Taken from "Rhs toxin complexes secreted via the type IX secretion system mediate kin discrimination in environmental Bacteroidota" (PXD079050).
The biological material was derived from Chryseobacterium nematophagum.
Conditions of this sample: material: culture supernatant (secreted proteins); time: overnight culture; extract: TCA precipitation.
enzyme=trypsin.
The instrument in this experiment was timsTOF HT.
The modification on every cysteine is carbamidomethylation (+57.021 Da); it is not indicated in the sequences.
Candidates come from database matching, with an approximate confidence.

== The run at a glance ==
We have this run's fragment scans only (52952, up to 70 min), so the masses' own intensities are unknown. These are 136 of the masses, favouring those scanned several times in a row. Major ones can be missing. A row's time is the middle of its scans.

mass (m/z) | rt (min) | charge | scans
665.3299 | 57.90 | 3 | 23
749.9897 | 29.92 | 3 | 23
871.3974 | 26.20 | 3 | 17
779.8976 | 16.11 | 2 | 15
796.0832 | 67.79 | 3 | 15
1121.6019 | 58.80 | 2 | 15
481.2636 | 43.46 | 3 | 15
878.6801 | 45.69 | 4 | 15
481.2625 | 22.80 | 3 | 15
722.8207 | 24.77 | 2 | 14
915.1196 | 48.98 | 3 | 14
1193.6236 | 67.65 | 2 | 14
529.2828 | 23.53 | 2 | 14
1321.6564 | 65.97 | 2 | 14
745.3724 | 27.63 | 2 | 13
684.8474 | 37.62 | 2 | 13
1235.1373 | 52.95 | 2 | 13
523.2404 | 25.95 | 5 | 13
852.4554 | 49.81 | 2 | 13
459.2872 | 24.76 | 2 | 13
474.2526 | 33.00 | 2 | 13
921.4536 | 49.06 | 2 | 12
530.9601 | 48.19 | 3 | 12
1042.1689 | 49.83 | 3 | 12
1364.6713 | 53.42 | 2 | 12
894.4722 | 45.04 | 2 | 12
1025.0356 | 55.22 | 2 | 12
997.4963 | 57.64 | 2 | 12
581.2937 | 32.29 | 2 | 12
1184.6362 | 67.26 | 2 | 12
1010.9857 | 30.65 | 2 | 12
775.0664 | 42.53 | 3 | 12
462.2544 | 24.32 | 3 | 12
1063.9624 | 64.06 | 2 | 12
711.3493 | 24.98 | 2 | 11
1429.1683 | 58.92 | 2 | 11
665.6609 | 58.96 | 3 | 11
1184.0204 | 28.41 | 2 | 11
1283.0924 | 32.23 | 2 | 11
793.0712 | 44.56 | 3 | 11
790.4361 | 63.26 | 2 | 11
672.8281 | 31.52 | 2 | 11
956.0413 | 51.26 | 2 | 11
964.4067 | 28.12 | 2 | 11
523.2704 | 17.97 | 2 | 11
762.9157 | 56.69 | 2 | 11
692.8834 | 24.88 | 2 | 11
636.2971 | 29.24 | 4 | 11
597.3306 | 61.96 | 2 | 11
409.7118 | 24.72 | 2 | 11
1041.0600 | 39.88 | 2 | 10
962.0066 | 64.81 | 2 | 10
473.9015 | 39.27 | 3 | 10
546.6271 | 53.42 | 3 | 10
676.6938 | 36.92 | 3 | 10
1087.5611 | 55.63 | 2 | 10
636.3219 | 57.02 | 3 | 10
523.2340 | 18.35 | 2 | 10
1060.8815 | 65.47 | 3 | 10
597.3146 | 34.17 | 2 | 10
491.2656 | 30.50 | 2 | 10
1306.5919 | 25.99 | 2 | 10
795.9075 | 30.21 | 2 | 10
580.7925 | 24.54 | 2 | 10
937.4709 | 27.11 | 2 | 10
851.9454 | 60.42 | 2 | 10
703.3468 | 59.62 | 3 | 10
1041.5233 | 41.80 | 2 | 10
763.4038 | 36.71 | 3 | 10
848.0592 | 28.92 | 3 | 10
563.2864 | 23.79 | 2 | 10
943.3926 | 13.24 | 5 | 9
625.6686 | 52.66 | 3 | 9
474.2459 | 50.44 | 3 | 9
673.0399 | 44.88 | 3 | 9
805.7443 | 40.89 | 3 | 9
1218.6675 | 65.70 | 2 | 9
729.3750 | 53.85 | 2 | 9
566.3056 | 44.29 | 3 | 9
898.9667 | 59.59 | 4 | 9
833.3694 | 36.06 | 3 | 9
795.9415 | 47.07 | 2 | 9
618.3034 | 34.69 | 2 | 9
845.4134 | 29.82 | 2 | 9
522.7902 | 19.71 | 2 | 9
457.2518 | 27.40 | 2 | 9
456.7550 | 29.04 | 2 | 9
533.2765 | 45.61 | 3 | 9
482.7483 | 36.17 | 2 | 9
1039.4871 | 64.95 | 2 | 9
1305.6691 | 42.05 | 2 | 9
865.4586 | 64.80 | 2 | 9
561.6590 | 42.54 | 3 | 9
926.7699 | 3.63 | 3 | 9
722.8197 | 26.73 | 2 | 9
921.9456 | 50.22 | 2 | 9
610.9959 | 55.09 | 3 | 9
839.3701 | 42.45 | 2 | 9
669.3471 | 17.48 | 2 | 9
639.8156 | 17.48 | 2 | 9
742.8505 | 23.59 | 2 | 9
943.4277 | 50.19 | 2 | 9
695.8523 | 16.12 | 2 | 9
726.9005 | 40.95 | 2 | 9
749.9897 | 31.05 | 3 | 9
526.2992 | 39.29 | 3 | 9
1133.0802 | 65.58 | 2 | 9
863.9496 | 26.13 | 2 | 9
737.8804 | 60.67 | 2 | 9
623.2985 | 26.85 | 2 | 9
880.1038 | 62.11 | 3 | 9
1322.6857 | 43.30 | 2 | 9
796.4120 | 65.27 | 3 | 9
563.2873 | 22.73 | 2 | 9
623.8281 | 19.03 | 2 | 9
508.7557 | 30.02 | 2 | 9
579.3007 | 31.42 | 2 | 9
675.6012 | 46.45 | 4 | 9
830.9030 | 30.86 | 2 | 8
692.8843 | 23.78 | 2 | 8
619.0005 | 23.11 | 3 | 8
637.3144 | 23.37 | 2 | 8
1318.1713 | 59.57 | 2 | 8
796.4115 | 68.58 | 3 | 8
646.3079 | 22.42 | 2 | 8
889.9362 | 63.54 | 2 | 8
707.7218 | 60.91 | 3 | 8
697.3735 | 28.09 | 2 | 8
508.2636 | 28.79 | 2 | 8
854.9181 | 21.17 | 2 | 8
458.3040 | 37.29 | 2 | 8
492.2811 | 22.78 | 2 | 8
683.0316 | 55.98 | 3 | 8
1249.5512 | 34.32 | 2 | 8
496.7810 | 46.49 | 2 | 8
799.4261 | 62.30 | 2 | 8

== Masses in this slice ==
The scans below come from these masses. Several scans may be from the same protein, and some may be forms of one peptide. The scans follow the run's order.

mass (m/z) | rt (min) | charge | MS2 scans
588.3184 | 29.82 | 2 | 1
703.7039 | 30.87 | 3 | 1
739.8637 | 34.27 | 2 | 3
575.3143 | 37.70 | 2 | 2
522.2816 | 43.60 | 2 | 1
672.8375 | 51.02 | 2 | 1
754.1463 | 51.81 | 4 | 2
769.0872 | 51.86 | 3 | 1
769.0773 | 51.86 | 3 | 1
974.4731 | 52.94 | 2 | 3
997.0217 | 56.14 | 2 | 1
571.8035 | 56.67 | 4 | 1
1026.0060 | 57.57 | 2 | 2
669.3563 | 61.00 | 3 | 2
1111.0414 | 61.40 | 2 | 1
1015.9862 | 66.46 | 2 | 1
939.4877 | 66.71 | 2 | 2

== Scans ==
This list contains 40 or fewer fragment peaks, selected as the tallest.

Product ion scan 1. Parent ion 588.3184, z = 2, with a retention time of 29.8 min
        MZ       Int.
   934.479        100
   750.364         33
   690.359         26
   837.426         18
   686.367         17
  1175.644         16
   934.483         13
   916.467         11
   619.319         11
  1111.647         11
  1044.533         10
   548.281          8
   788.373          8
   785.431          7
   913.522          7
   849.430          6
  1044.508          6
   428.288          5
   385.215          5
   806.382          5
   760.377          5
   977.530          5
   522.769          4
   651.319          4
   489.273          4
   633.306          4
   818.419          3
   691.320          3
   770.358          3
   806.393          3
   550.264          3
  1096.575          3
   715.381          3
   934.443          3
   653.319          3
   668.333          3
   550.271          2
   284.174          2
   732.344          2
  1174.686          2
Marked peaks:
y2+ +HK: 284.174
y3+ +T: 385.215
y4+ +Y: 548.281
y5+ +A: 619.319
y6+ +A: 690.359
y7+ +F: 837.426
y8+ +P: 934.479
y8-H2O+: 916.467
y9-H2O+: 1044.533
y9-H2O++: 522.769
internal PFAAY: 550.264
internal PFAAYT: 651.319
Best candidate: IQPFAAYTHK 99%
Source protein: Porin (D1632_09440, A0A3M7LCQ2)

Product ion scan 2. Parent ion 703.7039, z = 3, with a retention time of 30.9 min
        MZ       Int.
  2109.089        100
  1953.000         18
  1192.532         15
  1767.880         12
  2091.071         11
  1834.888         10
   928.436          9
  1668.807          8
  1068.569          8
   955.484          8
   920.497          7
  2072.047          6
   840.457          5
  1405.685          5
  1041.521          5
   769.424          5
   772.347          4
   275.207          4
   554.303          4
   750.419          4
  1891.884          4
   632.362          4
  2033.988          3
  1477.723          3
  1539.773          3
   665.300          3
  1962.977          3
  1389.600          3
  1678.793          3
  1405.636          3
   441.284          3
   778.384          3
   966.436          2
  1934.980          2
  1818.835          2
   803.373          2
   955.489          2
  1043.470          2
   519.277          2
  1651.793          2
Marked peaks:
y2+ +KK: 275.207
y4+ +ED: 519.277
y5+ +L: 632.362
y6+ +H: 769.424
y7+ +A: 840.457
y8+ +D: 955.484
y9+ +L: 1068.569
y13+: 1539.773
y14+ +E: 1668.807
y15+ +V: 1767.880
y17+ +GK: 1953.000
b5+: 441.284
b9+: 928.436
b10+ +I: 1041.521
b14+: 1477.723
b17+ +LED: 1834.888
b18+ +K: 1962.977
y14-NH3+: 1651.793
y17-H2O+: 1934.980
precursor+: 2109.089
Best candidate: GVGKVEENDILDAHLEDKK 99%
Source protein: FAA hydrolase family protein (D1632_06215, A0A3M7LCI9)

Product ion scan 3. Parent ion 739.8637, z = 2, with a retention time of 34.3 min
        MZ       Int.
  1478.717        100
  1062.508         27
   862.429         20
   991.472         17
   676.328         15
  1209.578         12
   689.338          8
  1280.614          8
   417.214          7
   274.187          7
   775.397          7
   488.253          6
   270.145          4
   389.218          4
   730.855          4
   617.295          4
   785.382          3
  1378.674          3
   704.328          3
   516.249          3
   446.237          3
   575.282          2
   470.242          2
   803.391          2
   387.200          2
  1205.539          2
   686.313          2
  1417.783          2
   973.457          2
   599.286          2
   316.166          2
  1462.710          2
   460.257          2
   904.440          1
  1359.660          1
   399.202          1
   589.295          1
Marked peaks:
y4+: 488.253
y5+ +S: 575.282
y7+ +SL: 775.397
y8+ +S: 862.429
b3+ +M(+15.99)LK: 389.218
b6+ +NNS: 704.328
b8+ +SL: 904.440
b9+ +S: 991.472
y4-H2O+: 470.242
b5-H2O+: 599.286
precursor-H2O++: 730.855
precursor+: 1478.717
Best candidate: M(+15.99)LKNNSSLSPSER 90%
Source protein: Crp/Fnr family transcriptional regulator (D1632_07560, A0A3M7LBQ5)

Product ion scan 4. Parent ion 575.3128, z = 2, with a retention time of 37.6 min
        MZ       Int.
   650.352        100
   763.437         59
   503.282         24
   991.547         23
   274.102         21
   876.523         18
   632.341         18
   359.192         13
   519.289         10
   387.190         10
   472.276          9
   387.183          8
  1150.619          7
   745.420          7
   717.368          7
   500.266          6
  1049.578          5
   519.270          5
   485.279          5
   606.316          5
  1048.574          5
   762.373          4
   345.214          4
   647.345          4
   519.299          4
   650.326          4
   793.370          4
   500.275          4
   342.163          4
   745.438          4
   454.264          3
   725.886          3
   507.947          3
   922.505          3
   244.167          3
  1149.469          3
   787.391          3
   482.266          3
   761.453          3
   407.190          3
Marked peaks:
y2+ +PK: 244.167
y3+ +T: 345.214
y5+ +TG: 503.282
y6+ +F: 650.352
y7+ +I: 763.437
y8+ +L: 876.523
y9+ +D: 991.547
y10+ +G: 1048.574
b3+ +TGD: 274.102
b4+ +L: 387.190
b5+ +I: 500.275
b6+ +F: 647.345
y5-H2O+: 485.279
y6-H2O+: 632.341
y7-H2O+: 745.420
b5-H2O+: 482.266
b8-H2O+: 787.391
a4+: 359.192
a5+: 472.276
y10+ M+1: 1049.578
Best candidate: TGDLIFTGTPK 99%
Source protein: FAA hydrolase family protein (D1632_06215, A0A3M7LCI9)

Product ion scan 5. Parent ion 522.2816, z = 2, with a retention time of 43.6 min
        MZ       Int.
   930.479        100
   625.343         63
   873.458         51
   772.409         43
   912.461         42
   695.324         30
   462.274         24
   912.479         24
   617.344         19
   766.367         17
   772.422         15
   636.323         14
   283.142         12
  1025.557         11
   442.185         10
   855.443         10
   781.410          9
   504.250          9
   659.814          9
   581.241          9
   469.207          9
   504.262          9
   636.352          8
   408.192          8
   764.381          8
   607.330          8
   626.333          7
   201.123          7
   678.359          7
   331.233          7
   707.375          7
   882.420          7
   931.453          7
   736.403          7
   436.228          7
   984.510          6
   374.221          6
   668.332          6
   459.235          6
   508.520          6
Marked peaks:
y3+ +LAK: 331.233
y4+ +M: 462.274
y5+ +Y: 625.343
y6+ +F: 772.409
y7+ +T: 873.458
y8+ +G: 930.479
y2-NH3+: 201.123
y7-H2O+: 855.443
y8-H2O+: 912.461
b6-H2O+: 695.324
internal FYM: 442.185
internal GTFY: 469.207
Best candidate: LGTFYMLAK 99%
Source protein: DUF3575 domain-containing protein (D1632_17450, A0A3M7L662)

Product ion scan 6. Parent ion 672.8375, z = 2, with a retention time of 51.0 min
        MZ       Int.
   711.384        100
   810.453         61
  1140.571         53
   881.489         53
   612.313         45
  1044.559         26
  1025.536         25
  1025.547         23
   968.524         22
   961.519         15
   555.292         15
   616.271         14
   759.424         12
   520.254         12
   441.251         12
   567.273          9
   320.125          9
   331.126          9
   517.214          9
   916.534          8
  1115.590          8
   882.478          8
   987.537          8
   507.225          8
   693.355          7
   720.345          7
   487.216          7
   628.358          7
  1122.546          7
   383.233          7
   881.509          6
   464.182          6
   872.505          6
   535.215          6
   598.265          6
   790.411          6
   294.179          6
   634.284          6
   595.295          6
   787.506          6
Marked peaks:
y2+ +FK: 294.179
y3+ +F: 441.251
y4+ +N: 555.292
y5+ +G: 612.313
y6+ +V: 711.384
y7+ +V: 810.453
y8+ +A: 881.489
y9+ +S: 968.524
y10+ +G: 1025.536
y11+ +D: 1140.571
b3+ +GFD: 320.125
b5+ +GS: 464.182
b6+ +A: 535.215
b7+ +V: 634.284
y5-NH3+: 595.295
y11-H2O+: 1122.546
b7-H2O+: 616.271
internal DGSA: 331.126
Best candidate: GFDGSAVVGNFFK 99%
Source protein: FAA hydrolase family protein (D1632_06215, A0A3M7LCI9)
Probably co-isolated: STLGDIDALAELK/2 at m/z 673.37, with y7+ 759.424, y8+ 872.505, y9+ 987.537, y10+ 1044.559

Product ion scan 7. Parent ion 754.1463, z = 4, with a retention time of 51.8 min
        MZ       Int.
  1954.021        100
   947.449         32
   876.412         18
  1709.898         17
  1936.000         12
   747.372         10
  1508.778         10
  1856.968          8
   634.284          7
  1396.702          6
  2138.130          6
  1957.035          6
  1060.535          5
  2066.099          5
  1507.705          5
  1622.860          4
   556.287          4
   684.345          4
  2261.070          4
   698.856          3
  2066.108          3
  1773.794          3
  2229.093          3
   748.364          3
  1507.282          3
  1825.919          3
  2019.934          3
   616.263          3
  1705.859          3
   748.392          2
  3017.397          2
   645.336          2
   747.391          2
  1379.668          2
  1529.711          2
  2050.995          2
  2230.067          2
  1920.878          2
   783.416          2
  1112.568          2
Marked peaks:
y5+: 556.287
y6+ +Q: 684.345
y7+ +V: 783.416
y12+: 1396.702
y12++: 698.856
y14+ +LL: 1622.860
y15+ +S: 1709.898
y16+ +F: 1856.968
y17+ +P: 1954.021
y19+ +AL: 2138.130
b5+: 634.284
b6+ +L: 747.372
b7+ +E: 876.412
b8+ +A: 947.449
b9+ +L: 1060.535
y12-NH3+: 1379.668
y17-H2O+: 1936.000
precursor++: 1507.282
Best candidate: KEDFNLEALPFSLLQNKNEVQHGNTK 90%
Source protein: FAA hydrolase family protein (D1632_06215, A0A3M7LCI9)

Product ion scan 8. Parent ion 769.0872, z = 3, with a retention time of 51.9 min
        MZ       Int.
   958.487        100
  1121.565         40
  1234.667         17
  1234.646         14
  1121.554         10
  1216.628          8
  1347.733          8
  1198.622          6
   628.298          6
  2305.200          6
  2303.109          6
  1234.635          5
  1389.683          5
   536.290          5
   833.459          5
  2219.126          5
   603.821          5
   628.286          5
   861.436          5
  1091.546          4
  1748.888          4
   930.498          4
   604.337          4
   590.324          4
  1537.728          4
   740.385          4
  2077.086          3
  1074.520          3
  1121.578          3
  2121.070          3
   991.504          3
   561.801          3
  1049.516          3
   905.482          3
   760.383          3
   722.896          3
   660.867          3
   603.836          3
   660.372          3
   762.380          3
Marked peaks:
y7+: 760.383
y8+ +T: 861.436
y9+ +P: 958.487
y10++ +I: 536.290
b5+: 590.324
b8+ +PFA: 905.482
b10+ +TD: 1121.565
b11+ +L: 1234.646
b12+ +I: 1347.733
b13++ +P: 722.896
b17++: 930.498
b11-H2O+: 1216.628
precursor+: 2305.200
internal PTNVTD: 628.298
Best candidate: FSLNKPFATDLIPTNVTDPSK 90%
Source protein: Porin (D1632_09440, A0A3M7LCQ2)

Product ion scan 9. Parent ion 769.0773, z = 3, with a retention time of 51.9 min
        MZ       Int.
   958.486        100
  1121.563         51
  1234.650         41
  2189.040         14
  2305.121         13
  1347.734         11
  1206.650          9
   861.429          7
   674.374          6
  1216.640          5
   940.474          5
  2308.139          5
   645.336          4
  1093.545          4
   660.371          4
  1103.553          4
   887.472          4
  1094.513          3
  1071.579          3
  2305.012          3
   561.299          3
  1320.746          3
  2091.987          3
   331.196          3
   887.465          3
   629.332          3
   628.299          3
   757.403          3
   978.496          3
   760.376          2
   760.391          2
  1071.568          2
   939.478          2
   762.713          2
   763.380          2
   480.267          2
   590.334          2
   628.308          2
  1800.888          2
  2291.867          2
Same precursor as scan 8 and at about the same time. Recurring here: that scan's b5+, b10+, b11+, b12+, y7+, y8+ and y9+.
Marked peaks:
y3+ +PSK: 331.196
y7+: 760.376
y8+ +T: 861.429
y9+ +P: 958.486
y10+ +I: 1071.568
b5+: 590.334
b10+: 1121.563
b11+ +L: 1234.650
b12+ +I: 1347.734
b12++: 674.374
y9-H2O+: 940.474
b8-H2O+: 887.472
b10-H2O+: 1103.553
b11-H2O+: 1216.640
a11+: 1206.650
internal PTNVTD: 628.299
Best candidate: FSLNKPFATDLIPTNVTDPSK 90%
Source protein: Porin (D1632_09440, A0A3M7LCQ2)

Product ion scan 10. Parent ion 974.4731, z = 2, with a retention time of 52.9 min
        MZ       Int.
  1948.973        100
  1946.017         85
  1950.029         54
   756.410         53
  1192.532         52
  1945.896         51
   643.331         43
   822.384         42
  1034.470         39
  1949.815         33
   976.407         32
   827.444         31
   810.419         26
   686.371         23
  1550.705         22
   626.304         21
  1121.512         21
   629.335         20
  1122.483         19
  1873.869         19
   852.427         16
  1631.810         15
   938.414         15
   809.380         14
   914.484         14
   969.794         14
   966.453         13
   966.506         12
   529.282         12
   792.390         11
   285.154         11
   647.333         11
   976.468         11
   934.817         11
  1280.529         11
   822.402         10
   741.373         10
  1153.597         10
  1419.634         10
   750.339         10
Marked peaks:
y7+: 822.384
y9+ +PD: 1034.470
y10+ +S: 1121.512
y11+ +A: 1192.532
y13+ +NI: 1419.634
y14+ +M: 1550.705
b3+ +NIG: 285.154
b5+ +IM: 529.282
b6+ +N: 643.331
b7+ +I: 756.410
b8+ +A: 827.444
b9+ +S: 914.484
b6-NH3+: 626.304
b8-NH3+: 810.419
Best candidate: NIGIMNIASPDPNFMGEK 90%
Source protein: Porin (D1632_09440, A0A3M7LCQ2)

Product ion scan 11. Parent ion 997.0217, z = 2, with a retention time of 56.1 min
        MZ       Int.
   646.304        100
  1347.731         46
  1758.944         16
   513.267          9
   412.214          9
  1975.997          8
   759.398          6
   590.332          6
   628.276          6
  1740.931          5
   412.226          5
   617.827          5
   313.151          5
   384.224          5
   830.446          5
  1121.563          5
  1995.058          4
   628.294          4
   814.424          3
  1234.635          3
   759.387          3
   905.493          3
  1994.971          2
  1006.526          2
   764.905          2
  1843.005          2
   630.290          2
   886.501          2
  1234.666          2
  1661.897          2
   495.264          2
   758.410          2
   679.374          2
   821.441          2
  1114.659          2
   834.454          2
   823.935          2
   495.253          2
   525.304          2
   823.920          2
Relative to scan 9, this peptide measures about 312.18 Da lighter. Shared peaks include scan 9's b5+, b10+, b11+ and b12+. Shifted by that mass: scan 9's y9+ to 646.304 (y6+ here), y10+ to 759.387 (y7+ here).
Marked peaks:
y6+: 646.304
y7+ +I: 759.387
b5+: 590.332
b7+ +PF: 834.454
b8+ +A: 905.493
b9+ +T: 1006.526
b10+ +D: 1121.563
b11+ +L: 1234.635
b11++: 617.827
b12+ +I: 1347.731
b15++ +PTN: 830.446
b16+ +V: 1758.944
y6-H2O+: 628.294
y15-H2O++: 814.424
b9-NH3++: 495.253
b14-NH3++: 764.905
b15-H2O++: 821.441
b16-H2O+: 1740.931
internal PTN: 313.151
internal PTNVT: 513.267
Best candidate: FSLNKPFATDLIPTNVTD 98%
Source protein: Porin (D1632_09440, A0A3M7LCQ2)

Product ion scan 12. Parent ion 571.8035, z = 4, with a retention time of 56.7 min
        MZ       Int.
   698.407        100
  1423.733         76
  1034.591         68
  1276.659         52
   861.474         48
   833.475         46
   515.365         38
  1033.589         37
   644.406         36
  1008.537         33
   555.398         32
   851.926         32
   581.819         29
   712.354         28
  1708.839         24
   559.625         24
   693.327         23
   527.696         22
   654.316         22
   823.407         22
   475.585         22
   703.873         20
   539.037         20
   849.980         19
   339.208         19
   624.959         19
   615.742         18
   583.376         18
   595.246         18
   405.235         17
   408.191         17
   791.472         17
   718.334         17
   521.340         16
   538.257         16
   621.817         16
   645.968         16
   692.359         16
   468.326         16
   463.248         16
Marked peaks:
y4+: 515.365
y5+ +E: 644.406
y6+ +F: 791.472
y8+ +NQ: 1033.589
y9++ +E: 581.819
y10+ +N: 1276.659
y11+ +F: 1423.733
b5+: 583.376
b6+ +D: 698.407
b7+ +Y: 861.474
b8+ +F: 1008.537
b3-H2O+: 339.208
a7+: 833.475
Best candidate: KLDILDYFNENQFEVLKR 99%
Source protein: UDP-N-acetylmuramate--L-alanine ligase (murC, A0A3M7LDV2)

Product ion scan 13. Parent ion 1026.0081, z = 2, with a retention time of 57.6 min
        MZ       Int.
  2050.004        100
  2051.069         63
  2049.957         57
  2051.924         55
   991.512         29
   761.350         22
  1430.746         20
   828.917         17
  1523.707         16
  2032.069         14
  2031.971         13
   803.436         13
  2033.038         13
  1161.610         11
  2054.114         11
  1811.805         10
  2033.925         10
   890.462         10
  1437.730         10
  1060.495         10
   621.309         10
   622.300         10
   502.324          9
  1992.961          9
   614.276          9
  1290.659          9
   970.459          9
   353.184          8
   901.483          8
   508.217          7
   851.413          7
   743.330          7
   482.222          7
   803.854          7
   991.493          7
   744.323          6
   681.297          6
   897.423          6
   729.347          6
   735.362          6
Marked peaks:
y4+: 502.324
y6+ +DW: 803.436
y7+ +S: 890.462
y8+ +T: 991.512
y10+ +GI: 1161.610
y11+ +E: 1290.659
y12+ +F: 1437.730
b5+: 614.276
b6+ +F: 761.350
b9+ +EGI: 1060.495
b3-H2O+: 353.184
b4-H2O+: 482.222
b6-H2O+: 743.330
b6-NH3+: 744.323
Best candidate: ELQENFEGITSDWLLEK 90%
Source protein: UDP-N-acetylmuramate--L-alanine ligase (murC, A0A3M7LDV2)

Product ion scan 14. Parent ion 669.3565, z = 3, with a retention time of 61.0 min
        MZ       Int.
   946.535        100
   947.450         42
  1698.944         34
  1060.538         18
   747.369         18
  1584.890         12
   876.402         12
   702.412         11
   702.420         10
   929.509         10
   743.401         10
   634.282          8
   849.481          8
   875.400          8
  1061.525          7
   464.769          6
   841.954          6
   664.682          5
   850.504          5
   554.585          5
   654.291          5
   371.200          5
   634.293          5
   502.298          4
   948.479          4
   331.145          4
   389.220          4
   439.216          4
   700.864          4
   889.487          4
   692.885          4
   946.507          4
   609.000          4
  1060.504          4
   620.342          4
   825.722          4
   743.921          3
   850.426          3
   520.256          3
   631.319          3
Compared with scan 7, the neutral mass is about 1007.51 Da lighter. Shared peaks include scan 7's b5+, b6+, b7+, b8+ and b9+. Moved by the same mass: scan 7's y17+ to 946.535 (y8+ here).
Marked peaks:
y3+ +QNK: 389.220
y4+ +L: 502.298
y6+ +SL: 702.412
y7+ +F: 849.481
y8+ +P: 946.535
y13++: 743.921
b5+: 634.282
b6+ +L: 747.369
b7+ +E: 876.402
b8+ +A: 947.450
b9+ +L: 1060.538
y8-NH3+: 929.509
y8-H2O++: 464.769
Best candidate: KEDFNLEALPFSLLQNK 99%
Source protein: FAA hydrolase family protein (D1632_06215, A0A3M7LCI9)

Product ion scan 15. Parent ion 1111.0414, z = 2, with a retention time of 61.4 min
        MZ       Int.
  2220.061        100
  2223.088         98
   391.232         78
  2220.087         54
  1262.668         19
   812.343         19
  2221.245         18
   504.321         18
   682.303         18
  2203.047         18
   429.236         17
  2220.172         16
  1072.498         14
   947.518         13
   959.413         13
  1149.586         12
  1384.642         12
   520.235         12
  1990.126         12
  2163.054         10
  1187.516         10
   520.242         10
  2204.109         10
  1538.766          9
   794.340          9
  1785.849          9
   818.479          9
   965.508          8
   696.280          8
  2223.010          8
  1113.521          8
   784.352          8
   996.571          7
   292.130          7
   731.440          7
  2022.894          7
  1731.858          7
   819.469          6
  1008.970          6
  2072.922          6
Marked peaks:
y3+ +PFK: 391.232
y4+ +L: 504.321
y6+ +NL: 731.440
y7+ +S: 818.479
y8+ +E: 947.518
y10+ +DS: 1149.586
y11+ +L: 1262.668
y13+ +EF: 1538.766
b3+ +AGY: 292.130
b5+ +VE: 520.242
b7+ +YE: 812.343
b8+ +F: 959.413
b9+ +L: 1072.498
b10+ +D: 1187.516
b7-H2O+: 794.340
a7+: 784.352
Best candidate: AGYVEYEFLDSESNLLPFK 99%
Source protein: Porin (D1632_09440, A0A3M7LCQ2)

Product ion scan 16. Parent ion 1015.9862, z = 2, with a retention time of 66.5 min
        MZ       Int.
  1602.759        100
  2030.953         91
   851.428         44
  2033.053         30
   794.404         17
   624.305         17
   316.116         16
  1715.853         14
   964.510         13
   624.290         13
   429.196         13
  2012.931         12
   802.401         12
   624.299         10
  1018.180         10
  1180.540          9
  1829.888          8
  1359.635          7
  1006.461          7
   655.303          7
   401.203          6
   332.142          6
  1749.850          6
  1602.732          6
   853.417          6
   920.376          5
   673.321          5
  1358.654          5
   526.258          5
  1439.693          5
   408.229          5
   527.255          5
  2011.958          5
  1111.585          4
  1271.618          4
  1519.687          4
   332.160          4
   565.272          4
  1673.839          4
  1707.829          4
Marked peaks:
y3+ +NFK: 408.229
y5+ +SE: 624.299
y7+ +GI: 794.404
y8+ +G: 851.428
y9+ +L: 964.510
y10+ +F: 1111.585
y11+ +C: 1271.618
y12+ +S: 1358.654
y14+ +PF: 1602.759
y15+ +L: 1715.853
b3+ +EAD: 316.116
b4+ +L: 429.196
b5+ +P: 526.258
b6+ +F: 673.321
b8+ +SC: 920.376
b10+ +FL: 1180.540
b6-H2O+: 655.303
a4+: 401.203
precursor+: 2030.953
internal PFS: 332.160
Best candidate: EADLPFSCFLGGISENFK 99%
Source protein: UDP-N-acetylmuramate--L-alanine ligase (murC, A0A3M7LDV2)

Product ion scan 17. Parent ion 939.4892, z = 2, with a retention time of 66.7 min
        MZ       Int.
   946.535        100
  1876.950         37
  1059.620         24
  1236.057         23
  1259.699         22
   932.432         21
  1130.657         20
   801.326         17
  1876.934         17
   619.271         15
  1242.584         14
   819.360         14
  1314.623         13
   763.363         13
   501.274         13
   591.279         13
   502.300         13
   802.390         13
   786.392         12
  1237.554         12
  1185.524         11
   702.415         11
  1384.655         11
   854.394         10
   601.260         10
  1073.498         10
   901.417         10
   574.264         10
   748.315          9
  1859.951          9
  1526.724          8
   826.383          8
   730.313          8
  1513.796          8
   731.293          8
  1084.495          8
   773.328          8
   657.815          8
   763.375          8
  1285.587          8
Relative to scan 14, this peptide measures about 128.08 Da lighter. Recurring here: scan 14's y4+, y6+ and y8+. Shifted by that mass: that scan's b6+ to 619.271 (b5+ here), b7+ to 748.315 (b6+ here), b8+ to 819.360 (b7+ here).
Marked peaks:
y4+: 502.300
y6+ +SL: 702.415
y8+ +PF: 946.535
y9+ +L: 1059.620
y10+ +A: 1130.657
y11+ +E: 1259.699
b5+: 619.271
b6+ +E: 748.315
b7+ +A: 819.360
b8+ +L: 932.432
b5-H2O+: 601.260
b6-NH3+: 731.293
a5+: 591.279
Best candidate: EDFNLEALPFSLLQNK 90%
Source protein: FAA hydrolase family protein (D1632_06215, A0A3M7LCI9)

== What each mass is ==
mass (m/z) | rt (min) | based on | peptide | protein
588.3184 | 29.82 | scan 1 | IQPFAAYTHK | Porin (A0A3M7LCQ2)
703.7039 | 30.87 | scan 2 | GVGKVEENDILDAHLEDKK | FAA hydrolase family protein (A0A3M7LCI9)
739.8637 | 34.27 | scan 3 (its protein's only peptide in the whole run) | M(+15.99)LKNNSSLSPSER | Crp/Fnr family transcriptional regulator (A0A3M7LBQ5) (rests on one peptide)
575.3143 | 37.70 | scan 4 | TGDLIFTGTPK | FAA hydrolase family protein (A0A3M7LCI9)
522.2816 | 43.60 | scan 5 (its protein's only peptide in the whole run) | LGTFYMLAK | DUF3575 domain-containing protein (A0A3M7L662) (rests on one peptide)
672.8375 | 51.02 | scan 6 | GFDGSAVVGNFFK | FAA hydrolase family protein (A0A3M7LCI9)
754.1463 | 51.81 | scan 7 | KEDFNLEALPFSLLQNKNEVQHGNTK | FAA hydrolase family protein (A0A3M7LCI9)
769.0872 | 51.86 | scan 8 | FSLNKPFATDLIPTNVTDPSK | Porin (A0A3M7LCQ2)
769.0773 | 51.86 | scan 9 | FSLNKPFATDLIPTNVTDPSK | Porin (A0A3M7LCQ2)
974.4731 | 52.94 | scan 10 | NIGIMNIASPDPNFMGEK | Porin (A0A3M7LCQ2)
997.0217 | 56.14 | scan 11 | FSLNKPFATDLIPTNVTD | Porin (A0A3M7LCQ2)
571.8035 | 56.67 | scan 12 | KLDILDYFNENQFEVLKR | murC
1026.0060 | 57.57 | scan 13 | ELQENFEGITSDWLLEK | murC
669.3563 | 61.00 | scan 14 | KEDFNLEALPFSLLQNK | FAA hydrolase family protein (A0A3M7LCI9)
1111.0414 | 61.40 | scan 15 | AGYVEYEFLDSESNLLPFK | Porin (A0A3M7LCQ2)
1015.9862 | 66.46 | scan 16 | EADLPFSCFLGGISENFK | murC
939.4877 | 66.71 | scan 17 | EDFNLEALPFSLLQNK | FAA hydrolase family protein (A0A3M7LCI9)

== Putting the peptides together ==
- Scans 1, 8, 9, 10, 11 and 15: 5 peptides of Porin (D1632_09440, A0A3M7LCQ2). These scans cover residues 208-228, 243-261, 338-355 and 392-401 of its 459 residues.
- Scans 2, 4, 6, 7, 14 and 17: 6 peptides of FAA hydrolase family protein (D1632_06215, A0A3M7LCI9). These scans cover residues 106-144 and 165-194 of its 201 residues.
- Scans 12, 13 and 16: 3 peptides of UDP-N-acetylmuramate--L-alanine ligase (murC, A0A3M7LDV2). These scans cover residues 83-100, 135-152 and 388-404 of its 456 residues.